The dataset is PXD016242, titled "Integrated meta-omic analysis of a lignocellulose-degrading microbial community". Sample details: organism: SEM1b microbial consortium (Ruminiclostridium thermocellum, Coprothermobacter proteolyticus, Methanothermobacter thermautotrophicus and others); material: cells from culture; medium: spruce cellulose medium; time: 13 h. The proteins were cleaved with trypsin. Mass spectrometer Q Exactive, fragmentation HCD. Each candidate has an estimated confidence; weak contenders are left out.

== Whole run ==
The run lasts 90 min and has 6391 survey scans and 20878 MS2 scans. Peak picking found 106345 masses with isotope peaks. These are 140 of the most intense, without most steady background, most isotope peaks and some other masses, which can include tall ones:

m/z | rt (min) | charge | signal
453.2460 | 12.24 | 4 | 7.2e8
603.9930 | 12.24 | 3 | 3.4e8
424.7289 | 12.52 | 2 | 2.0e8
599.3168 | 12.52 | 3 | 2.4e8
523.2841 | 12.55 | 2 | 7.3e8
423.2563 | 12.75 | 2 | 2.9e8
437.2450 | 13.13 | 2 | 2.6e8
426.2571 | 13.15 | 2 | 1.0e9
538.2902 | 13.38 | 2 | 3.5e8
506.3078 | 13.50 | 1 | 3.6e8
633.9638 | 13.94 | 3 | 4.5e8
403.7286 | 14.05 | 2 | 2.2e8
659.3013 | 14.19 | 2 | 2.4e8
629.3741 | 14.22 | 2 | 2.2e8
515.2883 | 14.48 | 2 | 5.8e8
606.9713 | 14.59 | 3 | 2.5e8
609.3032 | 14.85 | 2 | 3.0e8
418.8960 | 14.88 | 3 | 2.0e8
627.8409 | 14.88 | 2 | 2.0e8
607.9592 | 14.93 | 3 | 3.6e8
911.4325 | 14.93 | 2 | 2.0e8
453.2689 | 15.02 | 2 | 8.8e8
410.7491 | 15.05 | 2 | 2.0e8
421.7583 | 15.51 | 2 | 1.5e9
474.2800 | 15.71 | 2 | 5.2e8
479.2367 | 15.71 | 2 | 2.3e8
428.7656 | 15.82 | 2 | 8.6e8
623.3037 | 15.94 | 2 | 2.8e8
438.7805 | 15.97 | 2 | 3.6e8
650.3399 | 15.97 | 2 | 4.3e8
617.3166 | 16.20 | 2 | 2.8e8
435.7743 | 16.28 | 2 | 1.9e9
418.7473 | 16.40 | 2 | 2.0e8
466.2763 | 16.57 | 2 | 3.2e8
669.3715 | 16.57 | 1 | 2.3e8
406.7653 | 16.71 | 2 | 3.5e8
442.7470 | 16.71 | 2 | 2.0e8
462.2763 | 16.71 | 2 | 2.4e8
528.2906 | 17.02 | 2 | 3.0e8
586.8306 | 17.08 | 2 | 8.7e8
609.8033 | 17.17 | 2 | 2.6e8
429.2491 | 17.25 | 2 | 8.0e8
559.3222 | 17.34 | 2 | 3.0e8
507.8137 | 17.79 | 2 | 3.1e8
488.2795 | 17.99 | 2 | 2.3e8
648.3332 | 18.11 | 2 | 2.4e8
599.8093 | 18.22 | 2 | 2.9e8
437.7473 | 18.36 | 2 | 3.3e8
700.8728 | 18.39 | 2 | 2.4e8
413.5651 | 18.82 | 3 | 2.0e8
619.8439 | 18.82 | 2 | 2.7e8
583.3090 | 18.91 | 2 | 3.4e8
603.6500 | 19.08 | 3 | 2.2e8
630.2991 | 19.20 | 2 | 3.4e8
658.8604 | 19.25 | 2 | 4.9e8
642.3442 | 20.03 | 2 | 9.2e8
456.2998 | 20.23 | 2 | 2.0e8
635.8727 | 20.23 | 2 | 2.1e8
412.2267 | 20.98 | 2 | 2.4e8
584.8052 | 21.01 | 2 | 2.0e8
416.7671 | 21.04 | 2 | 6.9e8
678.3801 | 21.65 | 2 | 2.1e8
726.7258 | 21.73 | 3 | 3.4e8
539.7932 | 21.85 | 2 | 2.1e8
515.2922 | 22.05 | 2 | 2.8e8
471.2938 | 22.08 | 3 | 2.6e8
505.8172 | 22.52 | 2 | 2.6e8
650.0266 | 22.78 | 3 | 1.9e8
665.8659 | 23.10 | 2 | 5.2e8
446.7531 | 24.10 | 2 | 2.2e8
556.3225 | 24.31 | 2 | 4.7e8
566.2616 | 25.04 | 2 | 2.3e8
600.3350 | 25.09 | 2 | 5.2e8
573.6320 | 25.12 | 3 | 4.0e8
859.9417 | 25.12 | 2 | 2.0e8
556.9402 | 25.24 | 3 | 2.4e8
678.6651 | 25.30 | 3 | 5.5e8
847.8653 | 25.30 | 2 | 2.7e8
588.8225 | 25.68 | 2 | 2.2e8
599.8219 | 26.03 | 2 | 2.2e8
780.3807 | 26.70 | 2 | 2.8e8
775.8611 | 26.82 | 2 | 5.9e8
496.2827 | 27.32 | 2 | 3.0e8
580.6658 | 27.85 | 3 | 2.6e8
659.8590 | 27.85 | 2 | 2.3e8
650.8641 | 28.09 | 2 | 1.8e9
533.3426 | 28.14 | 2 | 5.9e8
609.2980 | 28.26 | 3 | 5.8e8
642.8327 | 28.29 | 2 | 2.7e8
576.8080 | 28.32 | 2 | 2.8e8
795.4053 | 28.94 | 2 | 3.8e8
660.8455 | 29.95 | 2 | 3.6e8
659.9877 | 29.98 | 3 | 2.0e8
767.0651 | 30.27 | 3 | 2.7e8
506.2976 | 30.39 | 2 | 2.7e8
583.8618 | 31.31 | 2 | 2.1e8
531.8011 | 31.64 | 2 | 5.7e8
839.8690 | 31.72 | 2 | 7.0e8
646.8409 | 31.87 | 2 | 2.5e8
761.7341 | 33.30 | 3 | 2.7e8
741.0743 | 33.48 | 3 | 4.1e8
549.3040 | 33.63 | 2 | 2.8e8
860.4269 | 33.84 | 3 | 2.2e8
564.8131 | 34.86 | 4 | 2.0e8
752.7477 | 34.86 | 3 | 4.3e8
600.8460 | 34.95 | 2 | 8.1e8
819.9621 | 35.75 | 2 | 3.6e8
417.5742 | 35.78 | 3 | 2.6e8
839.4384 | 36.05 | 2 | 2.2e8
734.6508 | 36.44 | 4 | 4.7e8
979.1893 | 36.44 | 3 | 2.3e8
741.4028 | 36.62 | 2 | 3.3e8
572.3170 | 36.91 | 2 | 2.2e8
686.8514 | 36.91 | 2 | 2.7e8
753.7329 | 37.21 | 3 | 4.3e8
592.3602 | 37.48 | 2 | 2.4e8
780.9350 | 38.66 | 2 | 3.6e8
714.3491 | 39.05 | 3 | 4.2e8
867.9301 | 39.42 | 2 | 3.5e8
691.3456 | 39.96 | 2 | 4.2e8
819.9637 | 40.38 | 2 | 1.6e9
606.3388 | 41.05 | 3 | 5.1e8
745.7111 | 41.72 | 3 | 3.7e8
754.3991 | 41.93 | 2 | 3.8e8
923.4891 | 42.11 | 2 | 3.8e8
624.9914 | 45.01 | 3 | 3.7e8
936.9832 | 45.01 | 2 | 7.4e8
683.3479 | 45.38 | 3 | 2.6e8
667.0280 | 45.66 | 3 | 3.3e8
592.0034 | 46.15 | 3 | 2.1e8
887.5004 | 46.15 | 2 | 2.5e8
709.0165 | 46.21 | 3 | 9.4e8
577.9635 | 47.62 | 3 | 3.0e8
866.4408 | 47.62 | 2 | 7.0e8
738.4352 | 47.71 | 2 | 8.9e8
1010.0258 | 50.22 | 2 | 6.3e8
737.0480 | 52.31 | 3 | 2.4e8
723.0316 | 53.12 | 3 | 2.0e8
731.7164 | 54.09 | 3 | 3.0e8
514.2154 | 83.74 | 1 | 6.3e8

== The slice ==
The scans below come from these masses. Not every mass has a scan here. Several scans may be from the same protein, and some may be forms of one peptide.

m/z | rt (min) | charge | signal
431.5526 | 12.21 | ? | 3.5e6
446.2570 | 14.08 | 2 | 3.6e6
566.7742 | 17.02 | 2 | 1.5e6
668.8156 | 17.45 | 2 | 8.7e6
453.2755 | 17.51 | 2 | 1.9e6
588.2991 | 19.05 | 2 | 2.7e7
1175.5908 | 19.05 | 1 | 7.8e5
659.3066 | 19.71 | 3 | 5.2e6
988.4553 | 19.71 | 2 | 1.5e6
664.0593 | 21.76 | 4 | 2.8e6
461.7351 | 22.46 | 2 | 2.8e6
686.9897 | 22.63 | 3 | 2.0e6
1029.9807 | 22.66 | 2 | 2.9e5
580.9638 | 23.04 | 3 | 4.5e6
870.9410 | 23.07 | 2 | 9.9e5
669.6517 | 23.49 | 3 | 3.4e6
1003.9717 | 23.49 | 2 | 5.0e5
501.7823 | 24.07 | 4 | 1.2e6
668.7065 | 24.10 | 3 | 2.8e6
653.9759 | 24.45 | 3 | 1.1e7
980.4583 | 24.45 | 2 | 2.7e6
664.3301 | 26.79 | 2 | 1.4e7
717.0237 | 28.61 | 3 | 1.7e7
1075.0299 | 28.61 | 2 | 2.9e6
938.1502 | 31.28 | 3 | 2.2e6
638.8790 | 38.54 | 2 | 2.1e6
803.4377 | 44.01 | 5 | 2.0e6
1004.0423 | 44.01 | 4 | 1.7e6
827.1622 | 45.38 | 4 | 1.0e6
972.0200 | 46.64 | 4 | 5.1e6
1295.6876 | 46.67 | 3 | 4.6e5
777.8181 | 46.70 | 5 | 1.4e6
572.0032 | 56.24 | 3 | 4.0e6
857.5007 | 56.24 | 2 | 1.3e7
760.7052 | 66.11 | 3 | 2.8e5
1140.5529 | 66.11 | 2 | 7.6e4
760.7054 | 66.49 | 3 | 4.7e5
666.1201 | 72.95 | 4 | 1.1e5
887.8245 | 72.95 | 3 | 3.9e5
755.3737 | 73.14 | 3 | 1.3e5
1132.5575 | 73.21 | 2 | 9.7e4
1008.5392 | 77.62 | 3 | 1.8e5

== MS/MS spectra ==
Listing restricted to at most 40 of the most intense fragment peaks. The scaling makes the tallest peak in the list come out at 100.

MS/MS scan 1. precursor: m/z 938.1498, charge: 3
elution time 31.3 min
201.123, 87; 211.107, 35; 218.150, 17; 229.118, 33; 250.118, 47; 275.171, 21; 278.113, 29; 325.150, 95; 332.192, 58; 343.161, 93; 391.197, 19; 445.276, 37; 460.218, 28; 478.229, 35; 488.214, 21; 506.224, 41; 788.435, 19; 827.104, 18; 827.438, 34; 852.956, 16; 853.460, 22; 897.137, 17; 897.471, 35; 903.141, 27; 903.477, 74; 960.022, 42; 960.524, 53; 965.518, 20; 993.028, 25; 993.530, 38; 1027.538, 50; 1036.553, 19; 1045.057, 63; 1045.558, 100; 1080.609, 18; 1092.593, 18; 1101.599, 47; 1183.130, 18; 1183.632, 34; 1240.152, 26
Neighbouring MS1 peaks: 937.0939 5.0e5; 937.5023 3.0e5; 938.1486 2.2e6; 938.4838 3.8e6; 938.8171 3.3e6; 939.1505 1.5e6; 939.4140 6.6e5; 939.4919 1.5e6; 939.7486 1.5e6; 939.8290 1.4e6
Ions assigned: none
Peptide matches: no confident match

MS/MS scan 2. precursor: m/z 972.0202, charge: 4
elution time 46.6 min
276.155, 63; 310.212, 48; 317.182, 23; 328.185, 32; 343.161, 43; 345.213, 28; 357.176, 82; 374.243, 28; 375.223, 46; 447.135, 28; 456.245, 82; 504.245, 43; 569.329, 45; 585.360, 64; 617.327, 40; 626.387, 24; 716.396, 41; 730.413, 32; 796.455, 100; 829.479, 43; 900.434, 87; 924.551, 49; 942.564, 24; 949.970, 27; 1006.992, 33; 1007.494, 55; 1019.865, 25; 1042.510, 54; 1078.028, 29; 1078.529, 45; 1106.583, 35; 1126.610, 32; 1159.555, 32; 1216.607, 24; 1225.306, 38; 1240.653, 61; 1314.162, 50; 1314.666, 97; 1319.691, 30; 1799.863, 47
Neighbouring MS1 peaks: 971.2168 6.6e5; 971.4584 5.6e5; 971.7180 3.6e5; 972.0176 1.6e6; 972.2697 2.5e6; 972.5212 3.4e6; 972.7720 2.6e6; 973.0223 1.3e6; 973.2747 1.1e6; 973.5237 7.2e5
Ions assigned:
276.155,y2
310.212,internal PVL
317.182,internal TSK
328.185,b3
343.161,internal VDQ
357.176,internal DQL
374.243,internal LFL
375.223,y3
447.135,internal SEDD
456.245,b4
504.245,internal DQLF
569.329,b5
585.360,y5
716.396,b6
796.455,y7
829.479,b7
900.434,y16^2+
924.551,y8
942.564,b8
949.970,y17^2+
1006.992,y18^2+
1007.494,y18^2+ iso1
1042.510,y19^2+
1078.028,y20^2+
1078.529,y20^2+ iso1
1126.610,y10
1159.555,y21^2+
1240.653,y11
1314.162,y24^2+
1314.666,y24^2+ iso1
1799.863,y16
Peptide matches:
* IVDQLFLLTSKPVLYAANVSEDDINSDKPNPLVEK (99%)
From: Ribosome-binding ATPase YchF (ychF, A3DDT2, Acetivibrio thermocellus)

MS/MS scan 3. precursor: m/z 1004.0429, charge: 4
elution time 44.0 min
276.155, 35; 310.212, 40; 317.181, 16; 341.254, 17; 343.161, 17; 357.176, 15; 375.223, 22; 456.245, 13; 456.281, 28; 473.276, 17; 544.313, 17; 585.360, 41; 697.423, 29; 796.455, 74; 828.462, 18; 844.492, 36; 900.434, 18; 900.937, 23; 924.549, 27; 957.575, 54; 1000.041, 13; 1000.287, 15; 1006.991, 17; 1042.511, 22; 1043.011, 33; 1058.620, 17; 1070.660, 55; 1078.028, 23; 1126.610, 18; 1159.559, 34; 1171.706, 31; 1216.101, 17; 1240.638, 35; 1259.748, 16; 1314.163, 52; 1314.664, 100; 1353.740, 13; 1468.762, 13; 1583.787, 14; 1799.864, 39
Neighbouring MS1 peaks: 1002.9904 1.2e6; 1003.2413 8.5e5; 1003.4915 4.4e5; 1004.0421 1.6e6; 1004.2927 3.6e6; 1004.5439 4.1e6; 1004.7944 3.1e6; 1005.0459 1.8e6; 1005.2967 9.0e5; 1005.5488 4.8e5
Against scan 2, this peptide measures about 128.09 Da heavier. Shared peaks include that scan's y10, y16, y16^2+, y18^2+, y19^2+, y20^2+, y21^2+ and y24^2+. Moved by the same mass: that scan's b3 to 456.281 (b4 here), b5 to 697.423 (b6 here), b6 to 844.492 (b7 here), b7 to 957.575 (b8 here), b8 to 1070.660 (b9 here).
Ions assigned:
276.155,y2
310.212,internal PVL
317.181,internal TSK
341.254,b3
343.161,internal VDQ
357.176,internal DQL
375.223,y3
456.245,internal IVDQ
456.281,b4
473.276,internal PVLY
544.313,internal PVLYA
585.360,y5
697.423,b6
796.455,y7
844.492,b7
900.434,y16^2+
900.937,y16^2+ iso1
924.549,y8
957.575,b8
1006.991,y18^2+
1042.511,y19^2+
1043.011,y19^2+ iso1
1070.660,b9
1078.028,y20^2+
1126.610,y10
1159.559,y21^2+
1171.706,b10
1216.101,y22^2+
1314.163,y24^2+
1314.664,y24^2+ iso1
1353.740,y12
1468.762,y13
1583.787,y14
1799.864,y16
Peptide matches:
* KIVDQLFLLTSKPVLYAANVSEDDINSDKPNPLVEK (99%)
From: Ribosome-binding ATPase YchF (ychF, A3DDT2, Acetivibrio thermocellus)

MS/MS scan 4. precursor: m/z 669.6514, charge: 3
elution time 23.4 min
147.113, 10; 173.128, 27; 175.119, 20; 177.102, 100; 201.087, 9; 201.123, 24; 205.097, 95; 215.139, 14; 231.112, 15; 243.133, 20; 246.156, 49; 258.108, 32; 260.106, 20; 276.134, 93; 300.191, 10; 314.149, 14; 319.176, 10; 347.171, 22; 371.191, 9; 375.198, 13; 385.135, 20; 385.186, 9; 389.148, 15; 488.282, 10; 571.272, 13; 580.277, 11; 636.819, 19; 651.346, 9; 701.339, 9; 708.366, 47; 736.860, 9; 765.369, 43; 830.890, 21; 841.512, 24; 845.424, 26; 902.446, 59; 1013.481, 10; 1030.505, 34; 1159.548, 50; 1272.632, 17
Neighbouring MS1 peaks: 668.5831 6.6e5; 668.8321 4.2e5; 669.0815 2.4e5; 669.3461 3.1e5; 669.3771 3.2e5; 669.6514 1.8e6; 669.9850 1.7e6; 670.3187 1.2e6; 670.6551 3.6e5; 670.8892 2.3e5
Ions assigned:
175.119,y1
177.102,a2
201.087,internal AE
205.097,b2
215.139,internal EI-CO
243.133,internal EI
246.156,y2
258.108,internal EQ
260.106,internal AMG
276.134,b3
319.176,a4
347.171,b4
371.191,internal IEQ
375.198,y3
389.148,internal MGAE
488.282,y4
571.272,y10-H2O^2+
580.277,y10^2+
636.819,y11^2+
651.346,y5
701.339,y12^2+
708.366,y6
736.860,y13^2+
765.369,y14^2+
830.890,y15^2+
845.424,y7
902.446,y8
1013.481,y9-NH3
1030.505,y9
1159.548,y10
1272.632,y11
Peptide matches:
* GFAAMGAEIEQGHGYIEAR (99%)
From: UDP-N-acetylglucosamine 1-carboxyvinyltransferase (murA, A3DIN6, Acetivibrio thermocellus)

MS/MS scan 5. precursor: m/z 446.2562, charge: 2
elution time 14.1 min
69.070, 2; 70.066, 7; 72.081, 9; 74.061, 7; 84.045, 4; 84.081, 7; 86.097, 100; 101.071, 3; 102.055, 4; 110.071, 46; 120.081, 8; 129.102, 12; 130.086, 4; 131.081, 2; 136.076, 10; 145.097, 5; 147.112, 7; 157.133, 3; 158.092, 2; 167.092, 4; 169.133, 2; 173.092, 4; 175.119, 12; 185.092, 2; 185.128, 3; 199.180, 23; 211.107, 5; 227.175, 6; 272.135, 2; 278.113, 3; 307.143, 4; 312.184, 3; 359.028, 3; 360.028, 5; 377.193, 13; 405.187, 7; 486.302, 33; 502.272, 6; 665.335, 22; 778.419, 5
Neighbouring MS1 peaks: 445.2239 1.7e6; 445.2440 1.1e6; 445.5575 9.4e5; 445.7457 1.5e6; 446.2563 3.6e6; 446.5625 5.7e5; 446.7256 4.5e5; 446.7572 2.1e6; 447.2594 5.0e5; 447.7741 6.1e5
Ions assigned: none
Peptide matches: no peptide assigned

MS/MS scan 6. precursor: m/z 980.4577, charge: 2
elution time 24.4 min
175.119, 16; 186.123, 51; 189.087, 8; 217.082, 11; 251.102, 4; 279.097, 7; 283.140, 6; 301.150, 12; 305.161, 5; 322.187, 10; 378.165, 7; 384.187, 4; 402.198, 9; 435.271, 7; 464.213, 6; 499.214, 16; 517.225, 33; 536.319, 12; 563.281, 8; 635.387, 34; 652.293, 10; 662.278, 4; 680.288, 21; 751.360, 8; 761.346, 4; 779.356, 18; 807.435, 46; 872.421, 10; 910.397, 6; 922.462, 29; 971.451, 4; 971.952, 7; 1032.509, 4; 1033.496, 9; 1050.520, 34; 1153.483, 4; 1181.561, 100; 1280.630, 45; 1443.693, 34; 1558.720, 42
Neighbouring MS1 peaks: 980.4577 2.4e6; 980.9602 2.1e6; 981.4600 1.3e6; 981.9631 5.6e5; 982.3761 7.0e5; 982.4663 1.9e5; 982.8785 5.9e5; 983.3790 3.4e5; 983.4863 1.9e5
Ions assigned:
175.119,y1
186.123,internal GK
189.087,a2
217.082,b2
251.102,internal DY-CO
279.097,internal DY
301.150,internal GKD
305.161,y2-NH3
322.187,y2
378.165,internal DYV
384.187,b4-H2O
402.198,b4
435.271,y3
464.213,internal GKDY
499.214,b5-H2O
517.225,b5
536.319,y4
635.387,y5
652.293,a6
662.278,b6-H2O
680.288,b6
751.360,a7
761.346,b7-H2O
779.356,b7
807.435,y7
872.421,y15^2+
910.397,b8
922.462,y8
971.451,precursor-H2O^2+
971.952,precursor-NH3^2+
1032.509,y9-H2O
1033.496,y9-NH3
1050.520,y9
1153.483,b10
1181.561,y10
1280.630,y11
1443.693,y12
1558.720,y13
Peptide matches:
* SEGKDYVMQDGDVTLFR (99%)
From: Ribosome-binding ATPase YchF (ychF, A3DDT2, Acetivibrio thermocellus)

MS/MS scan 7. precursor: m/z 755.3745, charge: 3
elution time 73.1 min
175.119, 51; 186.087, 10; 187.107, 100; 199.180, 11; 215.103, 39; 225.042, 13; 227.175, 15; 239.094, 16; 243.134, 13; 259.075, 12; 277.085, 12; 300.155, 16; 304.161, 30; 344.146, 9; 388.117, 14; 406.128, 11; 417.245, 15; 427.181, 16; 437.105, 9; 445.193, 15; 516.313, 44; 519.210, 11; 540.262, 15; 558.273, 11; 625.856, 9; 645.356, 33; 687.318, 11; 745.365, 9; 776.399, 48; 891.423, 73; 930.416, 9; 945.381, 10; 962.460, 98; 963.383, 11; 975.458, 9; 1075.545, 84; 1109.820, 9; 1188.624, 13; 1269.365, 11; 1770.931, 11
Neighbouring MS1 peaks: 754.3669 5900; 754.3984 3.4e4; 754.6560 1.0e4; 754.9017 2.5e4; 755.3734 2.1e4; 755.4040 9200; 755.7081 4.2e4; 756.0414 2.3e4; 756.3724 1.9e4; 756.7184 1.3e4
Ions assigned:
175.119,y1
187.107,a2
199.180,internal LI-CO
215.103,b2
227.175,internal LI
243.134,internal IE
259.075,internal EM[Oxidation]-H2O
277.085,internal EM[Oxidation]
300.155,internal LAD
304.161,y2
344.146,b3
388.117,internal EM[Oxidation]E-H2O
406.128,internal EM[Oxidation]E
417.245,y3
427.181,b4-H2O
445.193,b4
516.313,y4
519.210,internal IEM[Oxidation]E
540.262,b5-H2O
558.273,b5
645.356,y5
687.318,b6
776.399,y6
891.423,y7
945.381,b8-H2O
962.460,y8
1075.545,y9
1188.624,y10
Peptide matches:
* DVETIEM[Oxidation]ELILADMEVLER (99%)
From: Ribosome-binding ATPase YchF (ychF, A3DDT2, Acetivibrio thermocellus)

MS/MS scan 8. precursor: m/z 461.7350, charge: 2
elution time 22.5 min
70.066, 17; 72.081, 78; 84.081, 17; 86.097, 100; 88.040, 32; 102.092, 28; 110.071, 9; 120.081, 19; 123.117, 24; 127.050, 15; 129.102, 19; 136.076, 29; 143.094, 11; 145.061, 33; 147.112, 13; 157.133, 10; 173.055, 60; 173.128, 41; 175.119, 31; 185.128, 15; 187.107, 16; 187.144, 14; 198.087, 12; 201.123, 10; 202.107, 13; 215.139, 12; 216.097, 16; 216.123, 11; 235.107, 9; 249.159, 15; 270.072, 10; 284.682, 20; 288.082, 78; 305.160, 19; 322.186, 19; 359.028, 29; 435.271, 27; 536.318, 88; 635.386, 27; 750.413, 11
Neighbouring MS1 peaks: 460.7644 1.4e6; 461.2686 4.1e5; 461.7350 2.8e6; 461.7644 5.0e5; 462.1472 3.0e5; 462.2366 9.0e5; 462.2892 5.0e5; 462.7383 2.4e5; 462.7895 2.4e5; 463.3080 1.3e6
Against scan 6, this peptide measures about 1037.45 Da lighter. Recurring here: that scan's y1, y2, y3, y4 and y5.
Ions assigned:
72.081,Imm-V
86.097,Imm-L/I
88.040,a1
120.081,Imm-F
145.061,a2
173.055,b2
173.128,internal VT-CO
175.119,y1
187.144,internal TL-CO
201.123,internal VT
215.139,internal TL
270.072,b3-H2O
288.082,b3
305.160,y2-NH3
322.186,y2
435.271,y3
536.318,y4
635.386,y5
750.413,y6
Peptide matches:
* DGDVTLFR (99%)
From: Ribosome-binding ATPase YchF (ychF, A3DDT2, Acetivibrio thermocellus)

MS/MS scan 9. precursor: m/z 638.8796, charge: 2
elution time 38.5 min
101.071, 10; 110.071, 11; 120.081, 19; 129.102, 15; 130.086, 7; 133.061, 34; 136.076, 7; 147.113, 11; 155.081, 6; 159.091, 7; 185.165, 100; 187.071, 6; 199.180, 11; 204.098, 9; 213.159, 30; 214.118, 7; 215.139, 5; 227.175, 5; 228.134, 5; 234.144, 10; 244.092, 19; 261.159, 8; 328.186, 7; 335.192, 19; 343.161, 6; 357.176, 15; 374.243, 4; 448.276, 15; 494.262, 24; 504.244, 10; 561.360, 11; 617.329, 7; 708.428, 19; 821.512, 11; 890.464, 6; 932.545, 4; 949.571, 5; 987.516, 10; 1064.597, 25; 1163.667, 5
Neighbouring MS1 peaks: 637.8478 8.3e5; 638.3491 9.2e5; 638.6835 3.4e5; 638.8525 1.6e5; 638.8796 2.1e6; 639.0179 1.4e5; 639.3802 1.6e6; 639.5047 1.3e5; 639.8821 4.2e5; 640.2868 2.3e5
Ions assigned:
101.071,Imm-Q
120.081,Imm-F
129.102,y1-H2O
130.086,y1-NH3
147.113,y1
185.165,a2
199.180,internal LL-CO
213.159,b2
215.139,internal LT
227.175,internal LL
234.144,y2
244.092,internal DQ
261.159,internal LF
328.186,b3
335.192,y3
343.161,internal VDQ
357.176,internal DQL
374.243,internal LFL
448.276,y4
504.244,internal DQLF
561.360,y5
708.428,y6
821.512,y7
932.545,y8-NH3
949.571,y8
1064.597,y9
1163.667,y10
Peptide matches:
* IVDQLFLLTSK (99%)
From: Ribosome-binding ATPase YchF (ychF, A3DDT2, Acetivibrio thermocellus)

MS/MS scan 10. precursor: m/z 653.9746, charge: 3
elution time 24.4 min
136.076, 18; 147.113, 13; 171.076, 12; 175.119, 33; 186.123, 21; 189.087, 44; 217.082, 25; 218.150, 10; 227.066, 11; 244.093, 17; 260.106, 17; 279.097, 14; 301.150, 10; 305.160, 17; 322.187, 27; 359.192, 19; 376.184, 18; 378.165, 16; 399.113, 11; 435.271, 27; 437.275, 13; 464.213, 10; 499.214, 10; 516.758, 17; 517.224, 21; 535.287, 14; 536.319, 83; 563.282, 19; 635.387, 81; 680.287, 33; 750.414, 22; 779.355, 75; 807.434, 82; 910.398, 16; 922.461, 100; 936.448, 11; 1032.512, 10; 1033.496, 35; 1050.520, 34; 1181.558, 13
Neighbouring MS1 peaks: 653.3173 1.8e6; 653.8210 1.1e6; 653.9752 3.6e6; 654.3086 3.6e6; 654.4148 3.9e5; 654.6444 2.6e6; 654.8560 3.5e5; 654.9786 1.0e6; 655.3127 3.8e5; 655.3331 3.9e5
Same neutral mass as scan 6, in a different charge state and at about the same time. Recurring here: scan 6's y2, y3, y4, y5, y7, y8, y9 and y10.
Ions assigned:
136.076,Imm-Y
175.119,y1
186.123,internal GK
189.087,a2
217.082,b2
244.093,internal QD
260.106,internal MQ
279.097,internal DY
301.150,internal GKD
305.160,y2-NH3
322.187,y2
378.165,internal DYV
435.271,y3
464.213,internal GKDY
499.214,b5-H2O
516.758,y9-H2O^2+
517.224,b5
536.319,y4
635.387,y5
680.287,b6
750.414,y6
779.355,b7
807.434,y7
910.398,b8
922.461,y8
1032.512,y9-H2O
1033.496,y9-NH3
1050.520,y9
1181.558,y10
Peptide matches:
* SEGKDYVMQDGDVTLFR (99%)
From: Ribosome-binding ATPase YchF (ychF, A3DDT2, Acetivibrio thermocellus)

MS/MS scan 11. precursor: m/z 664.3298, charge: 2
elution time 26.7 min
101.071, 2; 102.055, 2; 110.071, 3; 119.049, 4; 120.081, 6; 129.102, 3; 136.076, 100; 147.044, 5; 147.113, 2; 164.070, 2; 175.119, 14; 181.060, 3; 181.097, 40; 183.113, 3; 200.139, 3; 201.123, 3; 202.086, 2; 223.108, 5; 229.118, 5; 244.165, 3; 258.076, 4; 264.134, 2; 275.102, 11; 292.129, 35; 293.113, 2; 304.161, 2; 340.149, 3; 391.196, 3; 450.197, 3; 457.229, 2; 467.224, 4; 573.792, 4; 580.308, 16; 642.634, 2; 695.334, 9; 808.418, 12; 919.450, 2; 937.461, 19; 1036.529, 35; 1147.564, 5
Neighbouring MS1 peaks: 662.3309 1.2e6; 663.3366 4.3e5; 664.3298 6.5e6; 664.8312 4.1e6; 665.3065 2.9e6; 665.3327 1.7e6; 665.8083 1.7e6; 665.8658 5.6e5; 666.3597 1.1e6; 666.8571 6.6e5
Ions assigned:
101.071,Imm-Q
102.055,Imm-E
136.076,Imm-Y
175.119,y1
201.123,internal VE-CO
229.118,internal VE
264.134,a2
275.102,b2-NH3
292.129,b2
293.113,internal YE
304.161,y2
391.196,b3
450.197,y3-NH3
457.229,internal VELD
467.224,y3
573.792,y9-H2O^2+
580.308,y4
695.334,y5
808.418,y6
919.450,y7-H2O
937.461,y7
1036.529,y8
1147.564,y9-NH3
Peptide matches:
* YQVELDIYER (99%)
From: Ribosome-binding ATPase YchF (ychF, A3DDT2, Acetivibrio thermocellus)

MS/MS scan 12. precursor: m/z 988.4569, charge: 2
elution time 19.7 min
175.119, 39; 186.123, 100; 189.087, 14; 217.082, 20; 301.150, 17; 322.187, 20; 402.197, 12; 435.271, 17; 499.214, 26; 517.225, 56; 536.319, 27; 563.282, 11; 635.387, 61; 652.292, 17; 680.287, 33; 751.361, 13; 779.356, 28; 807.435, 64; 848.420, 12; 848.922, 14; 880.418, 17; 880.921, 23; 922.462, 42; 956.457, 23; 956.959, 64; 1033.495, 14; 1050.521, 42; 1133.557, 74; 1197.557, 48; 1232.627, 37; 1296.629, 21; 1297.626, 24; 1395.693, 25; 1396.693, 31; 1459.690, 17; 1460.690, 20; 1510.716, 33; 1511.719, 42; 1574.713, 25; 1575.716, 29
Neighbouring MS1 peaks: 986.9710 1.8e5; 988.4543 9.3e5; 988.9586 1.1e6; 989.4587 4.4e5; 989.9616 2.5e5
Against scan 10, the neutral mass is about 16.00 Da heavier. Shared peaks include that scan's y1, y2, y3, y4, y5, y7, y8 and y9. Shifted by that mass: scan 10's y10 to 1197.557.
Ions assigned:
175.119,y1
186.123,internal GK
189.087,a2
217.082,b2
301.150,internal GKD
322.187,y2
402.197,b4
435.271,y3
499.214,b5-H2O
517.225,b5
536.319,y4
635.387,y5
652.292,a6
680.287,b6
751.361,a7
779.356,b7
807.435,y7
848.420,y15-CH4SO^2+
848.922,y15-CH4SO^2+ iso1
880.418,y15^2+
880.921,y15^2+ iso1
922.462,y8
956.457,precursor-CH4SO^2+
1033.495,y9-NH3
1050.521,y9
1133.557,y10-CH4SO
1197.557,y10
1232.627,y11-CH4SO
1296.629,y11
1297.626,y11 iso1
1395.693,y12-CH4SO
1396.693,y12-CH4SO iso1
1459.690,y12
1460.690,y12 iso1
1510.716,y13-CH4SO
1511.719,y13-CH4SO iso1
1574.713,y13
1575.716,y13 iso1
Peptide matches:
* SEGKDYVM[Oxidation]QDGDVTLFR (99%)
From: Ribosome-binding ATPase YchF (ychF, A3DDT2, Acetivibrio thermocellus)

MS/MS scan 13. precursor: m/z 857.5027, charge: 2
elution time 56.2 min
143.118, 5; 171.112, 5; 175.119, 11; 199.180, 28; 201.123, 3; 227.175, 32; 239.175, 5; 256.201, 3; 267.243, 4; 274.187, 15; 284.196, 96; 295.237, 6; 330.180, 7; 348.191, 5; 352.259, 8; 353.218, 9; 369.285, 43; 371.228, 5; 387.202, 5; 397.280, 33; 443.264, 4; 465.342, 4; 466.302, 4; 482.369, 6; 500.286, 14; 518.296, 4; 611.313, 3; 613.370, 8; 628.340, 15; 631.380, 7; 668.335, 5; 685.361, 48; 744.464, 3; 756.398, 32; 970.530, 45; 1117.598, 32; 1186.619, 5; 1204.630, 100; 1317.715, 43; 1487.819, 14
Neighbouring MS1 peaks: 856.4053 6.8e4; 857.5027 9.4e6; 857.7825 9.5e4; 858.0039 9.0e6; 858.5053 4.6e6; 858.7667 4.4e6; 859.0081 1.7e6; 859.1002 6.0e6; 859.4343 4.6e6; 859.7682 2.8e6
Ions assigned:
143.118,internal LG-CO
171.112,internal LG
175.119,y1
199.180,a2
201.123,internal IS
227.175,b2
256.201,a3
274.187,y2
284.196,b3
330.180,internal ISF-H2O
348.191,internal ISF
369.285,a4
371.228,internal GLIS
397.280,b4
611.313,y5-NH3
628.340,y5
668.335,y6-NH3
685.361,y6
744.464,b7
756.398,y7
970.530,y9
1117.598,y10
1186.619,y11-H2O
1204.630,y11
1317.715,y12
1487.819,y14
Peptide matches:
* LLGLISFLTAGPQEVR (99%)
From: Ribosome-binding ATPase YchF (ychF, A3DDT2, Acetivibrio thermocellus)

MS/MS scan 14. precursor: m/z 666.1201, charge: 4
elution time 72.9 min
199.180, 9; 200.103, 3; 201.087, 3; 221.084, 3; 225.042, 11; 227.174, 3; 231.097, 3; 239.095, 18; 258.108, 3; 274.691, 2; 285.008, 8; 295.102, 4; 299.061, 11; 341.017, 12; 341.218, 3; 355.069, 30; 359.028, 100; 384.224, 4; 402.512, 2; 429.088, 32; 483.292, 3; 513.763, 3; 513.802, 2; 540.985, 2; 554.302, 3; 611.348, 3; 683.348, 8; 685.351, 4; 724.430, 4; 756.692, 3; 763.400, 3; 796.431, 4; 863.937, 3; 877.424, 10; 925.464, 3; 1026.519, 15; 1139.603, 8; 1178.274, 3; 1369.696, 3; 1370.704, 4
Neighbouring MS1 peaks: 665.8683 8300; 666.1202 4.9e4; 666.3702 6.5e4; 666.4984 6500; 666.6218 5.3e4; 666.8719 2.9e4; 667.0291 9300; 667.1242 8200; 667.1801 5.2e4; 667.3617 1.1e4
Ions assigned:
200.103,b3
384.224,b5
483.292,b6
513.763,y8^2+
554.302,y4
683.348,y5
685.351,y11^2+
724.430,b9
763.400,y13^2+
796.431,y6
925.464,y7
1026.519,y8
1139.603,y9
1369.696,y11
1370.704,y11 iso1
Peptide matches:
* AGAALVLAGLVAEGVTEITEIEHIER (90%)
From: UDP-N-acetylglucosamine 1-carboxyvinyltransferase (murA, A3DIN6, Acetivibrio thermocellus)

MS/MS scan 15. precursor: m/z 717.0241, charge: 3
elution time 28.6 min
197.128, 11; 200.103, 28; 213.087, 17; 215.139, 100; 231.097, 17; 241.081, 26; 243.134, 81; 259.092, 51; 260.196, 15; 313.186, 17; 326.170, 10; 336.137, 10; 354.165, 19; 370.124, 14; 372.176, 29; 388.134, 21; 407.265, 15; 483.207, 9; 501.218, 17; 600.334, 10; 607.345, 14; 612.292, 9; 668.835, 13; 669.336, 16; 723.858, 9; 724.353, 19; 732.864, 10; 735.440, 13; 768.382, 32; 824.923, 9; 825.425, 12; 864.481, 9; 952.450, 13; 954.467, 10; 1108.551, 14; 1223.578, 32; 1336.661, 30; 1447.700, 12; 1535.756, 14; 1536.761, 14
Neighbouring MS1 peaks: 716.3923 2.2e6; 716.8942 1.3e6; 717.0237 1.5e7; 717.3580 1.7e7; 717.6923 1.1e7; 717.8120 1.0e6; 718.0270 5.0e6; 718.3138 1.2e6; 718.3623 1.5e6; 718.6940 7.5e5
Ions assigned:
200.103,internal AQ
215.139,a2
231.097,internal EE-CO
241.081,internal EE-H2O
243.134,b2
259.092,internal EE
260.196,y2
313.186,internal IAQ
354.165,b3-H2O
370.124,internal EEE-H2O
372.176,b3
388.134,internal EEE
407.265,y3
483.207,b4-H2O
501.218,b4
607.345,y5
612.292,y10^2+
668.835,y11^2+
669.336,y11^2+ iso1
723.858,y12-H2O^2+
724.353,y12-NH3^2+
732.864,y12^2+
735.440,y6
768.382,y13^2+
824.923,y14^2+
825.425,y14^2+ iso1
864.481,y7
1108.551,y9
1223.578,y10
1336.661,y11
1447.700,y12-NH3
1535.756,y13
1536.761,y13 iso1
Peptide matches:
* IEEEIAQLDDEEKAEFLK (99%)
From: Ribosome-binding ATPase YchF (ychF, A3DDT2, Acetivibrio thermocellus)

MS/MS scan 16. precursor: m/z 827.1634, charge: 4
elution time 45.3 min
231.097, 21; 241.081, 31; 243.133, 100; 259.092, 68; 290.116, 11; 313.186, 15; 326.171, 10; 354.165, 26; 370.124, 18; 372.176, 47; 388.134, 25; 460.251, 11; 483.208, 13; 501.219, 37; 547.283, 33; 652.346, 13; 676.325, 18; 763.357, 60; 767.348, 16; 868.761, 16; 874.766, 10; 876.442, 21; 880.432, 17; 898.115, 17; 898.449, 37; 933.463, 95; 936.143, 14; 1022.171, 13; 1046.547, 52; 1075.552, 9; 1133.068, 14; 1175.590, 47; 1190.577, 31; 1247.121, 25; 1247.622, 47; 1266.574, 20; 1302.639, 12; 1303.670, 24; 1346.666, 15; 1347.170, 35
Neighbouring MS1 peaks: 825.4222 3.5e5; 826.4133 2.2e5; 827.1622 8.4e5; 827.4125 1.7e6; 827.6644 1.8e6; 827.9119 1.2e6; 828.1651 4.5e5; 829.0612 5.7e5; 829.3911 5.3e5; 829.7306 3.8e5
Against scan 15, this peptide measures about 1156.57 Da heavier. Recurring here: that scan's b2, b3 and b4. Shifted by that mass, divided by the ion's charge: that scan's y10^2+ to 1190.577 (y21^2+ here), y11^2+ to 1247.121 (y22^2+ here), y13^2+ to 1346.666 (y24^2+ here).
Ions assigned:
231.097,internal EE-CO
241.081,internal EE-H2O
243.133,b2
259.092,internal EE
313.186,internal IAQ
354.165,b3-H2O
370.124,internal EEE-H2O
372.176,b3
388.134,internal EEE
460.251,y4
483.208,b4-H2O
501.219,b4
547.283,y5
652.346,y12^2+
676.325,y6
763.357,y7
876.442,y8
898.115,y24^3+
898.449,y24^3+ iso1
933.463,y9
1046.547,y10
1075.552,y19^2+
1133.068,y20^2+
1175.590,y11
1190.577,y21^2+
1247.121,y22^2+
1247.622,y22^2+ iso1
1302.639,y23-NH3^2+
1346.666,y24^2+
1347.170,y24^2+ iso1
Peptide matches:
* IEEEIAQLDDEEKAEFLKELGLSESGLDR (99%)
From: Ribosome-binding ATPase YchF (ychF, A3DDT2, Acetivibrio thermocellus)

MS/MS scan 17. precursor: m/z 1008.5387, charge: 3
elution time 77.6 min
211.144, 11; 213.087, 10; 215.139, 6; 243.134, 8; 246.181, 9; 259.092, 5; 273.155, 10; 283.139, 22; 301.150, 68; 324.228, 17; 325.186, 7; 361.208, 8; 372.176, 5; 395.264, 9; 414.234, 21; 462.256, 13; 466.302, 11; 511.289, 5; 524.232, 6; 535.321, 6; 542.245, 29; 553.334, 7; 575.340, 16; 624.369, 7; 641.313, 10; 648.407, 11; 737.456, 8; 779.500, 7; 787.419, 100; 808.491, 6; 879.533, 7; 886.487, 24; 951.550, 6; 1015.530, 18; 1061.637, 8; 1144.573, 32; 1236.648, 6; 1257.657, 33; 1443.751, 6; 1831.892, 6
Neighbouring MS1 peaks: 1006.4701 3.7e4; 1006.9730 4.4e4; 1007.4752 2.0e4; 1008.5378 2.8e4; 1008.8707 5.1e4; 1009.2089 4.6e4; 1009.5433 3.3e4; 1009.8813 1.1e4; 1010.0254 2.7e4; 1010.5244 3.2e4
Ions assigned:
211.144,internal LP
213.087,internal PD
215.139,internal LT
243.134,internal IE
246.181,y2
259.092,internal EE
273.155,a3
283.139,b3-H2O
301.150,b3
324.228,internal LPI
361.208,y3
372.176,internal IEE
395.264,internal PIIA
414.234,b4
462.256,y4
466.302,internal PIIAA
511.289,b5
542.245,internal PDLTD
553.334,internal PIIAAS
575.340,y5
624.369,b6
641.313,internal PDLTDV
737.456,b7
787.419,y7
808.491,b8
879.533,b9
886.487,y8
1015.530,y9
1061.637,b11-H2O
1144.573,y10
1257.657,y11
1443.751,y13
1831.892,y17
Peptide matches:
* NSVLPIIAASILGDSESVIEEVPDLTDVK (99%)
From: UDP-N-acetylglucosamine 1-carboxyvinyltransferase (murA, A3DIN6, Acetivibrio thermocellus)

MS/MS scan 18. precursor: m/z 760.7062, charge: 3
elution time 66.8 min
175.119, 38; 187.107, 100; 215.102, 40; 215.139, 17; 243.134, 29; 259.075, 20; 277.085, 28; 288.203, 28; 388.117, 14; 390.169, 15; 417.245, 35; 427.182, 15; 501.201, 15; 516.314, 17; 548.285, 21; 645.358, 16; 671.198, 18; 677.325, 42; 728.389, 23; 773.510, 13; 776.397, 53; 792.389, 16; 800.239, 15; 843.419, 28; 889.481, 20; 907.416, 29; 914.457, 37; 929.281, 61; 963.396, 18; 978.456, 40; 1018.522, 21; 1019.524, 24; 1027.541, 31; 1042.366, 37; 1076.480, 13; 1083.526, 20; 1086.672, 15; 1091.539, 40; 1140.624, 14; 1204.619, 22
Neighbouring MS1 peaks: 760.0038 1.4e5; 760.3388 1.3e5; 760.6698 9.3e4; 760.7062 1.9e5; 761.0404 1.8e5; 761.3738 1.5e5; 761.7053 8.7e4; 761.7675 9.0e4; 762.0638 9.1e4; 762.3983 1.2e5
Relative to scan 7, the neutral mass is about 16.00 Da heavier. Shared peaks include that scan's b2, y1, y3, y4 and y5. Moved by the same mass: scan 7's y6 to 792.389, y7 to 907.416, y8 to 978.456, y9 to 1091.539, y10 to 1204.619.
Ions assigned:
175.119,y1
187.107,a2
215.102,b2
390.169,internal IEM[Oxidation]
417.245,y3
427.182,b4-H2O
516.314,y4
645.358,y5
728.389,y6-CH4SO
792.389,y6
843.419,y7-CH4SO
907.416,y7
914.457,y8-CH4SO
963.396,b8
978.456,y8
1027.541,y9-CH4SO
1076.480,b9
1091.539,y9
1140.624,y10-CH4SO
1204.619,y10
Peptide matches:
* DVETIEM[Oxidation]ELILADM[Oxidation]EVLER (99%)
From: Ribosome-binding ATPase YchF (ychF, A3DDT2, Acetivibrio thermocellus)

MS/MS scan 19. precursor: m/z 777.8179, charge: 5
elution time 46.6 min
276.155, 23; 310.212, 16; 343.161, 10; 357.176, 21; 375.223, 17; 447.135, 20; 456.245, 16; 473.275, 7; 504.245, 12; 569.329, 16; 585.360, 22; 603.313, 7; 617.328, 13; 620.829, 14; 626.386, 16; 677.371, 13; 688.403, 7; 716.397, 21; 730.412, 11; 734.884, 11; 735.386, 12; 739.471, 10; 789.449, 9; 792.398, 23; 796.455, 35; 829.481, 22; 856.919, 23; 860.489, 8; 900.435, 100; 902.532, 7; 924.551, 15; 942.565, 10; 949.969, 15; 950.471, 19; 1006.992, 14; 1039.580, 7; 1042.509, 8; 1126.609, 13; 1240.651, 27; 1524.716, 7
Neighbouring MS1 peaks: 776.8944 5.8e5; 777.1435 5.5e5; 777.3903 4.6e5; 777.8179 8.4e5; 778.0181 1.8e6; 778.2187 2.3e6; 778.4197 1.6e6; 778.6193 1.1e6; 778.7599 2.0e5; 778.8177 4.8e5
Same neutral mass as scan 2, in a different charge state and at about the same time. Recurring here: that scan's y7, y8, y10, y11, y16^2+, y17^2+, y18^2+ and y19^2+.
Ions assigned:
276.155,y2
310.212,internal PVL
343.161,internal VDQ
357.176,internal DQL
375.223,y3
447.135,internal SEDD
456.245,b4
473.275,internal PVLY
504.245,internal DQLF
569.329,b5
585.360,y5
620.829,y11^2+
677.371,y12^2+
688.403,a6
716.397,b6
734.884,y13^2+
735.386,y33^5+
792.398,y14^2+
796.455,y7
829.481,b7
856.919,y15^2+
900.435,y16^2+
924.551,y8
942.565,b8
949.969,y17^2+
950.471,y17^2+ iso1
1006.992,y18^2+
1039.580,y9
1042.509,y19^2+
1126.609,y10
1240.651,y11
Peptide matches:
* IVDQLFLLTSKPVLYAANVSEDDINSDKPNPLVEK (99%)
From: Ribosome-binding ATPase YchF (ychF, A3DDT2, Acetivibrio thermocellus)

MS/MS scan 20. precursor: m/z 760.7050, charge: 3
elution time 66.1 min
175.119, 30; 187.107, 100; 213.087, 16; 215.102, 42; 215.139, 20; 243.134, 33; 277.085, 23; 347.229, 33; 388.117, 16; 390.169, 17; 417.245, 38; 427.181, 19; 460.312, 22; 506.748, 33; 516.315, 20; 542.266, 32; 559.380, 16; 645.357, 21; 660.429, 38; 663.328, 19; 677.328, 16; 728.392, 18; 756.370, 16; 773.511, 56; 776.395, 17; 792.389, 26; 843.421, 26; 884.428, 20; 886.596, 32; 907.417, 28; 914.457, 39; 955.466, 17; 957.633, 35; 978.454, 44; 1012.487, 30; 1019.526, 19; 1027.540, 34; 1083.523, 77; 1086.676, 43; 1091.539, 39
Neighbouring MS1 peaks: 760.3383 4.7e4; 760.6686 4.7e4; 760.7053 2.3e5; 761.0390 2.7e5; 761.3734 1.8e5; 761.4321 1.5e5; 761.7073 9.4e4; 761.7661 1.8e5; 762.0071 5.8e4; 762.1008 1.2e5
Same precursor as scan 18. Recurring here: scan 18's y1, y3, y4, y5, y6, y7, y8 and y9.
Ions assigned:
175.119,y1
187.107,a2
215.102,b2
390.169,internal IEM[Oxidation]
417.245,y3
427.181,b4-H2O
516.315,y4
645.357,y5
728.392,y6-CH4SO
792.389,y6
843.421,y7-CH4SO
907.417,y7
914.457,y8-CH4SO
978.454,y8
1027.540,y9-CH4SO
1091.539,y9
Peptide matches:
* DVETIEM[Oxidation]ELILADM[Oxidation]EVLER (99%)
From: Ribosome-binding ATPase YchF (ychF, A3DDT2, Acetivibrio thermocellus)
Another precursor seems to contribute: SM[Oxidation]TGHLLGAAGAIEAIITVLSIK/3 at m/z 761.43, with y3 347.229, y4 460.312, y5 559.380, y6 660.429, b7 756.370, y7 773.511, b9 884.428, y8 886.596, b10 955.466, y9 957.633, b11 1012.487, b12 1083.523, y10 1086.676

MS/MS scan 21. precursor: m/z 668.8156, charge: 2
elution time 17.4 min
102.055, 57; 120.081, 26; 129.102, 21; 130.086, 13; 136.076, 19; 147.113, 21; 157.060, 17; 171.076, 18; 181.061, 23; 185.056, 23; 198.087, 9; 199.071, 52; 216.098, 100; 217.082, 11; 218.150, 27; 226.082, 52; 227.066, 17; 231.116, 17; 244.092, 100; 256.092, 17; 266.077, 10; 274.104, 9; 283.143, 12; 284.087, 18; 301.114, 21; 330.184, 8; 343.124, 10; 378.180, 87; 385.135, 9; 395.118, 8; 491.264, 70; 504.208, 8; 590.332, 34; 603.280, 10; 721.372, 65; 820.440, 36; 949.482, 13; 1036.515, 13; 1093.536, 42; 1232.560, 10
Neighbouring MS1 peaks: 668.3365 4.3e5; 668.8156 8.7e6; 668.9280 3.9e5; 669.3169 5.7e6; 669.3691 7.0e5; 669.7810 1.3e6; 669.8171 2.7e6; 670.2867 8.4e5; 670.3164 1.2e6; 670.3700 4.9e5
Ions assigned:
102.055,Imm-E
129.102,y1-H2O
130.086,y1-NH3
147.113,y1
199.071,internal SE-H2O
216.098,a2
217.082,internal SE
218.150,y2
226.082,b2-H2O
227.066,b2-NH3
231.116,internal VM
244.092,b2
256.092,internal EGS-H2O
274.104,internal EGS
284.087,b3-NH3
301.114,b3
330.184,internal VMV
378.180,y3
491.264,y4
590.332,y5
603.280,y11-NH3^2+
721.372,y6
820.440,y7
949.482,y8
1036.515,y9
1093.536,y10
Peptide matches:
* NEGSEVMVIC[Carbamidomethyl]AK (99%)
From: Ribosome-binding ATPase YchF (ychF, A3DDT2, Acetivibrio thermocellus)

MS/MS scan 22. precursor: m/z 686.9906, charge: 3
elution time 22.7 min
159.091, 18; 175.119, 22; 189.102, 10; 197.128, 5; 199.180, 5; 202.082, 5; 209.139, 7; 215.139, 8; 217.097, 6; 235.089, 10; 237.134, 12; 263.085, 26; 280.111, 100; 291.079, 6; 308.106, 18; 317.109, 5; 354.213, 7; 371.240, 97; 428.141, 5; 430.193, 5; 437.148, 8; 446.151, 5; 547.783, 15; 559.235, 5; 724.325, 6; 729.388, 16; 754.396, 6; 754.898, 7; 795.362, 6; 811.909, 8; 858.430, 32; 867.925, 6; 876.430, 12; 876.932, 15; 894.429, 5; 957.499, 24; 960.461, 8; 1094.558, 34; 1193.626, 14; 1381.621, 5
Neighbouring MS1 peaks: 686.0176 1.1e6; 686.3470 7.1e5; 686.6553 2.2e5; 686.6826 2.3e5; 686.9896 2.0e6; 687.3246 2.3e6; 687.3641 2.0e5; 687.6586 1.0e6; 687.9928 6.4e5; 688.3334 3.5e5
Ions assigned:
175.119,y1
197.128,internal PV
202.082,internal SN
209.139,internal VH-CO
237.134,internal VH
280.111,a2
308.106,b2
317.109,internal DSN
354.213,y3-NH3
371.240,y3
430.193,internal DSNI
437.148,b3
446.151,internal EDSN
547.783,y10^2+
729.388,y7
754.396,y14^2+
754.898,y14^2+ iso1
811.909,y15^2+
858.430,y8
867.925,y16-NH3^2+
876.430,y16^2+
876.932,y16^2+ iso1
957.499,y9
1094.558,y10
1193.626,y11
Peptide matches:
* C[Carbamidomethyl]FEDSNIVHVEGSVDPVR (99%)
From: Ribosome-binding ATPase YchF (ychF, A3DDT2, Acetivibrio thermocellus)

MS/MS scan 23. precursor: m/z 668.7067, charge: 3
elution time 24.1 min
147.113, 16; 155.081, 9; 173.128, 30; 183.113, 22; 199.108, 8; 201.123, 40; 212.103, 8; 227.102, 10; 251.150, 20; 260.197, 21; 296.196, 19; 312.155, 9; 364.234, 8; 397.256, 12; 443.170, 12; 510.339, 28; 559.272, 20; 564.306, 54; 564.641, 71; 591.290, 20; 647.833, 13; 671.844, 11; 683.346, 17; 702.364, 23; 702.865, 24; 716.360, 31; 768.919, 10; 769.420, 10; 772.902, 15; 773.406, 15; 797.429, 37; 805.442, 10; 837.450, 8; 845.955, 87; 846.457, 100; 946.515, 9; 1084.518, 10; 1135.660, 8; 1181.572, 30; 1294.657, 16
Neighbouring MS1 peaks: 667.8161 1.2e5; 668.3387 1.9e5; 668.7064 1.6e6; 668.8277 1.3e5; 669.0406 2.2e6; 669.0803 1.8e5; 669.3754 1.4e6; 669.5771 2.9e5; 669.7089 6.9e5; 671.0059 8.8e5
Ions assigned:
147.113,y1
173.128,a2
183.113,b2-H2O
201.123,b2
212.103,internal PGG
260.197,y2
296.196,b3-H2O
312.155,internal PVD
364.234,internal LHL
397.256,y3
443.170,internal PGGC[Carbamidomethyl]A
510.339,y4
564.306,y16^3+
564.641,y16^3+ iso1
768.919,y14^2+
769.420,y14^2+ iso1
797.429,y15^2+
837.450,y16-NH3^2+
845.955,y16^2+
846.457,y16^2+ iso1
1135.660,y10
Peptide matches:
* ISLPGGC[Carbamidomethyl]AIGTRPVDLHLK (99%)
From: UDP-N-acetylglucosamine 1-carboxyvinyltransferase (murA, A3DIN6, Acetivibrio thermocellus)

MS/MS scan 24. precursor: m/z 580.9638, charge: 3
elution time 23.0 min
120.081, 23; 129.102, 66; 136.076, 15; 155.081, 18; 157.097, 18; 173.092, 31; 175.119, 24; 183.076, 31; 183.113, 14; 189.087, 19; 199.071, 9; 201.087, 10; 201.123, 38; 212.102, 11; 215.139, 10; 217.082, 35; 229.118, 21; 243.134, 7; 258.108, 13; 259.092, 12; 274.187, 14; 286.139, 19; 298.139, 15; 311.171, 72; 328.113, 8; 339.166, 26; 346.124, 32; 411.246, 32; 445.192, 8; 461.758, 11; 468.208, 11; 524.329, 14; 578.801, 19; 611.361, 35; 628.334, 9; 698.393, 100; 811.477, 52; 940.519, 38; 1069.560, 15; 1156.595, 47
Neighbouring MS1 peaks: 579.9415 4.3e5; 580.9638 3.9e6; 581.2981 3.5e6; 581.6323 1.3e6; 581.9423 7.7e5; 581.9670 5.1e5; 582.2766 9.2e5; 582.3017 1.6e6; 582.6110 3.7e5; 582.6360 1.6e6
Ions assigned:
129.102,internal GV-CO
157.097,internal GV
173.092,a2
175.119,y1
183.076,b2-H2O
183.113,internal LS-H2O
189.087,internal SE-CO
199.071,internal SE-H2O
201.087,b2
201.123,internal LS
215.139,internal EL-CO
217.082,internal SE
229.118,internal VE
243.134,internal EL
258.108,b3
259.092,internal EE
274.187,y2
286.139,internal GVE
328.113,internal SEE-H2O
339.166,b4-H2O
346.124,internal SEE
411.246,y3
445.192,internal EVSE
461.758,y8-H2O^2+
468.208,b5-H2O
524.329,y4
578.801,y10^2+
611.361,y5
628.334,y11^2+
698.393,y6
811.477,y7
940.519,y8
1069.560,y9
1156.595,y10
Peptide matches:
* EAGVEVSEELSSIHVR (99%)
From: UDP-N-acetylglucosamine 1-carboxyvinyltransferase (murA, A3DIN6, Acetivibrio thermocellus)

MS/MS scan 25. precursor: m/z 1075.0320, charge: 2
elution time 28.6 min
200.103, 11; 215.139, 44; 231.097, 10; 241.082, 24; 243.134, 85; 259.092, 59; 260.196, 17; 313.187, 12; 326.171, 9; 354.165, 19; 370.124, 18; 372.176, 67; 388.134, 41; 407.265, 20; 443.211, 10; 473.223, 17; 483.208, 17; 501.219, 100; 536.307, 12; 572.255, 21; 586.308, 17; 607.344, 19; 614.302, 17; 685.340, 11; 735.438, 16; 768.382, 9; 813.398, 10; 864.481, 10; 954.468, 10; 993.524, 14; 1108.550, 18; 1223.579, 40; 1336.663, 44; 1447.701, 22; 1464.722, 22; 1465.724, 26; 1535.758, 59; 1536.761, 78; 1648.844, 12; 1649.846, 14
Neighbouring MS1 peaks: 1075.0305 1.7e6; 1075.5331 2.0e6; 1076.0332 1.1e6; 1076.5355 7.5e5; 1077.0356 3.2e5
The same neutral mass as scan 15, at another charge and at about the same time. Recurring here: that scan's y5, y6, y7, y9, y10, y11, y13 and y13^2+.
Ions assigned:
200.103,internal AQ
215.139,a2
231.097,internal EE-CO
241.082,internal EE-H2O
243.134,b2
259.092,internal EE
260.196,y2
313.187,internal IAQ
354.165,b3-H2O
370.124,internal EEE-H2O
372.176,b3
388.134,internal EEE
407.265,y3
443.211,internal EEIA
473.223,a4
483.208,b4-H2O
501.219,b4
536.307,y4
586.308,a5
607.344,y5
614.302,b5
685.340,b6
735.438,y6
768.382,y13^2+
813.398,b7
864.481,y7
993.524,y8
1108.550,y9
1223.579,y10
1336.663,y11
1447.701,y12-NH3
1464.722,y12
1465.724,y12 iso1
1535.758,y13
1536.761,y13 iso1
1648.844,y14
1649.846,y14 iso1
Peptide matches:
* IEEEIAQLDDEEKAEFLK (99%)
From: Ribosome-binding ATPase YchF (ychF, A3DDT2, Acetivibrio thermocellus)

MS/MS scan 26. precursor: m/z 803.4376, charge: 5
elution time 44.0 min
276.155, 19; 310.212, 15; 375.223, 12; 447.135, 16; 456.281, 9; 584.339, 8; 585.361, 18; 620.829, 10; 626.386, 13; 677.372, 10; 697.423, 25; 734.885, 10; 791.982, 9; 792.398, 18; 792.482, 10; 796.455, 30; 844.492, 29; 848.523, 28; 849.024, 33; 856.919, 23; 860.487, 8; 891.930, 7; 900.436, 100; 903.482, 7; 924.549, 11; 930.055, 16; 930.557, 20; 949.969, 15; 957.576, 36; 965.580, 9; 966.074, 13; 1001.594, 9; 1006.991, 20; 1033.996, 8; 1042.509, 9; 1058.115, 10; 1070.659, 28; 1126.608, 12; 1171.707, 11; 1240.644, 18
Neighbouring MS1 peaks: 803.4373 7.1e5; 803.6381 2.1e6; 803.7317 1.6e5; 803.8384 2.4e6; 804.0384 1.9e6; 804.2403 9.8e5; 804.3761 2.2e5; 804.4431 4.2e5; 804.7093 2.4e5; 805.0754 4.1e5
The same neutral mass as scan 3, at another charge and at about the same time. The peaks in common include scan 3's y3, y5, y7, y8, y10, y16^2+, y18^2+ and y19^2+.
Ions assigned:
276.155,y2
310.212,internal PVL
375.223,y3
447.135,internal SEDD
456.281,b4
584.339,b5
585.361,y5
620.829,y11^2+
677.372,y12^2+
697.423,b6
734.885,y13^2+
791.982,b14^2+
792.398,y14^2+
792.482,b14^2+ iso1
796.455,y7
844.492,b7
848.523,b15^2+
849.024,b15^2+ iso1
856.919,y15^2+
891.930,y16-NH3^2+
900.436,y16^2+
924.549,y8
930.055,b16^2+
930.557,b16^2+ iso1
949.969,y17^2+
957.576,b8
965.580,b17^2+
966.074,b17^2+ iso1
1006.991,y18^2+
1033.996,y19-NH3^2+
1042.509,y19^2+
1058.115,b19^2+
1070.659,b9
1126.608,y10
1171.707,b10
1240.644,y11
Peptide matches:
* KIVDQLFLLTSKPVLYAANVSEDDINSDKPNPLVEK (99%)
From: Ribosome-binding ATPase YchF (ychF, A3DDT2, Acetivibrio thermocellus)

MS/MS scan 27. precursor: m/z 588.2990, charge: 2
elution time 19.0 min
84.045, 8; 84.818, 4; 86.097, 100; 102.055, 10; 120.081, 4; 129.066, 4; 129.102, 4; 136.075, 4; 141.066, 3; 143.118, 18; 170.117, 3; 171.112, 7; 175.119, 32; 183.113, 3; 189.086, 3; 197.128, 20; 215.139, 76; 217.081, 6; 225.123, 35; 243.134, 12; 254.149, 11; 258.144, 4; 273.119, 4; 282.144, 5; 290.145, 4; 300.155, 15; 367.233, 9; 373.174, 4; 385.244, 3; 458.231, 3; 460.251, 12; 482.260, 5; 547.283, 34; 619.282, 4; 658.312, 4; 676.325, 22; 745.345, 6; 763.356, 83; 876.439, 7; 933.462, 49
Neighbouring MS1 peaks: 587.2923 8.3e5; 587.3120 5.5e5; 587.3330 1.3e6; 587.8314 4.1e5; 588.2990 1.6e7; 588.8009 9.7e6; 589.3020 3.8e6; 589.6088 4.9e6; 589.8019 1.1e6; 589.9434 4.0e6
Relative to scan 16, this peptide measures about 2130.04 Da lighter. The peaks in common include that scan's y4, y5, y6, y7, y8 and y9.
Ions assigned:
84.045,Imm-E-H2O
86.097,Imm-L/I
102.055,a1
143.118,internal LG-CO
171.112,internal LG
175.119,y1
189.086,internal SE-CO
215.139,a2
217.081,internal SE
225.123,b2-H2O
243.134,b2
258.144,internal GLS
273.119,y2-NH3
282.144,b3-H2O
290.145,y2
300.155,b3
373.174,y7-H2O^2+
458.231,y9-H2O^2+
460.251,y4
482.260,b5-H2O
547.283,y5
658.312,y6-H2O
676.325,y6
745.345,y7-H2O
763.356,y7
876.439,y8
933.462,y9
Peptide matches:
* ELGLSESGLDR (99%)
From: Ribosome-binding ATPase YchF (ychF, A3DDT2, Acetivibrio thermocellus)

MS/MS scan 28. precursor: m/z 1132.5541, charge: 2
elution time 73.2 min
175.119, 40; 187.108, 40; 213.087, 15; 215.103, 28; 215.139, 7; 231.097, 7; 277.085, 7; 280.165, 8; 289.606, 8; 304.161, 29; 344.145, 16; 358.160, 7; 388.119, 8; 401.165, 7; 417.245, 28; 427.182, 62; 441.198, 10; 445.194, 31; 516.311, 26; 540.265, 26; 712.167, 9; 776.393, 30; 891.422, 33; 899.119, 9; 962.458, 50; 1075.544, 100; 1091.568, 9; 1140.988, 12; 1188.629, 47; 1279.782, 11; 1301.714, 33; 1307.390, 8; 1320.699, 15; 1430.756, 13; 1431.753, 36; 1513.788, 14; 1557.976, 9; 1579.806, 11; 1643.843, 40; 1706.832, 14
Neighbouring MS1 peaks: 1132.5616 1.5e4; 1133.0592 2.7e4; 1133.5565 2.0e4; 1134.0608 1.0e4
The same neutral mass as scan 7, in a different charge state and at about the same time. Shared peaks include scan 7's y2, y3, y4, y6, y7, y8, y9 and y10.
Ions assigned:
175.119,y1
187.108,a2
213.087,internal ET-H2O
215.103,b2
215.139,internal TI
231.097,internal ET
277.085,internal EM[Oxidation]
304.161,y2
344.145,b3
417.245,y3
427.182,b4-H2O
445.194,b4
516.311,y4
540.265,b5-H2O
776.393,y6
891.422,y7
962.458,y8
1075.544,y9
1188.629,y10
1301.714,y11
1430.756,y12
1513.788,y13-CH4SO
1706.832,y14
Peptide matches:
* DVETIEM[Oxidation]ELILADMEVLER (99%)
From: Ribosome-binding ATPase YchF (ychF, A3DDT2, Acetivibrio thermocellus)

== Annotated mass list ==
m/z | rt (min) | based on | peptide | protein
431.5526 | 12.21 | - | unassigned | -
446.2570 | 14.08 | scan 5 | unassigned | -
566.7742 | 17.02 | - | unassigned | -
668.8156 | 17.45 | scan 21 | NEGSEVMVIC[Carbamidomethyl]AK | ychF
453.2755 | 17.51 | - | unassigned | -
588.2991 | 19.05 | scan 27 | ELGLSESGLDR | ychF
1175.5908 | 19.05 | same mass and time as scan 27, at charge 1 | ELGLSESGLDR | ychF
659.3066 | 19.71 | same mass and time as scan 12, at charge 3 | SEGKDYVM[Oxidation]QDGDVTLFR | ychF
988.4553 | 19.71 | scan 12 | SEGKDYVM[Oxidation]QDGDVTLFR | ychF
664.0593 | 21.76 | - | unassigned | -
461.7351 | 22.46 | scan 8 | DGDVTLFR | ychF
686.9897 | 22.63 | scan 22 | C[Carbamidomethyl]FEDSNIVHVEGSVDPVR | ychF
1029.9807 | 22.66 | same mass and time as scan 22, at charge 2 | C[Carbamidomethyl]FEDSNIVHVEGSVDPVR | ychF
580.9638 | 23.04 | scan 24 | EAGVEVSEELSSIHVR | murA
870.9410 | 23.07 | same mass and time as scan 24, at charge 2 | EAGVEVSEELSSIHVR | murA
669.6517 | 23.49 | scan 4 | GFAAMGAEIEQGHGYIEAR | murA
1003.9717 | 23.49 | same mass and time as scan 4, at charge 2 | GFAAMGAEIEQGHGYIEAR | murA
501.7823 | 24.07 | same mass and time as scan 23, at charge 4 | ISLPGGC[Carbamidomethyl]AIGTRPVDLHLK | murA
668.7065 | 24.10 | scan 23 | ISLPGGC[Carbamidomethyl]AIGTRPVDLHLK | murA
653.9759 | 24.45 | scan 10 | SEGKDYVMQDGDVTLFR | ychF
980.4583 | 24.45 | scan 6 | SEGKDYVMQDGDVTLFR | ychF
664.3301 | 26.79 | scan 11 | YQVELDIYER | ychF
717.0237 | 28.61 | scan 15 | IEEEIAQLDDEEKAEFLK | ychF
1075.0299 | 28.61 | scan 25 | IEEEIAQLDDEEKAEFLK | ychF
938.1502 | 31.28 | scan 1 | unassigned | -
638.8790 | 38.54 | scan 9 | IVDQLFLLTSK | ychF
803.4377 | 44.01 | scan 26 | KIVDQLFLLTSKPVLYAANVSEDDINSDKPNPLVEK | ychF
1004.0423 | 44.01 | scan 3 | KIVDQLFLLTSKPVLYAANVSEDDINSDKPNPLVEK | ychF
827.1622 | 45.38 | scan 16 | IEEEIAQLDDEEKAEFLKELGLSESGLDR | ychF
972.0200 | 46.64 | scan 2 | IVDQLFLLTSKPVLYAANVSEDDINSDKPNPLVEK | ychF
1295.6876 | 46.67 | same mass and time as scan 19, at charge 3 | IVDQLFLLTSKPVLYAANVSEDDINSDKPNPLVEK | ychF
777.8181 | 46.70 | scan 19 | IVDQLFLLTSKPVLYAANVSEDDINSDKPNPLVEK | ychF
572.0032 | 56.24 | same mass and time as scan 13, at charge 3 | LLGLISFLTAGPQEVR | ychF
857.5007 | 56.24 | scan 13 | LLGLISFLTAGPQEVR | ychF
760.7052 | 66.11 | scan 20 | DVETIEM[Oxidation]ELILADM[Oxidation]EVLER | ychF
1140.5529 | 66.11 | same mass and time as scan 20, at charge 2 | DVETIEM[Oxidation]ELILADM[Oxidation]EVLER | ychF
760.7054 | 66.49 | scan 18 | DVETIEM[Oxidation]ELILADM[Oxidation]EVLER | ychF
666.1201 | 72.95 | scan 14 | AGAALVLAGLVAEGVTEITEIEHIER | murA
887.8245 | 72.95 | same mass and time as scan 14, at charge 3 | AGAALVLAGLVAEGVTEITEIEHIER | murA
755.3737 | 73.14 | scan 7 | DVETIEM[Oxidation]ELILADMEVLER | ychF
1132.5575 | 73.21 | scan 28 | DVETIEM[Oxidation]ELILADMEVLER | ychF
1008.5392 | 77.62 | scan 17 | NSVLPIIAASILGDSESVIEEVPDLTDVK | murA

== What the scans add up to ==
- Scans 2, 3, 6, 7, 8, 9, 10, 11, 12, 13, 15, 16, 18, 19, 20, 21, 22, 25, 26, 27 and 28: 13 peptides of Ribosome-binding ATPase YchF (ychF, A3DDT2, Acetivibrio thermocellus). These scans cover residues 104-140, 156-165, 187-222, 229-269, 277-292 and 345-361 of its 364 residues.
- Scans 4, 14, 17, 23 and 24: 5 peptides of UDP-N-acetylglucosamine 1-carboxyvinyltransferase (murA, A3DIN6, Acetivibrio thermocellus). These scans cover residues 23-51, 112-149, 271-286 and 374-399 of its 422 residues.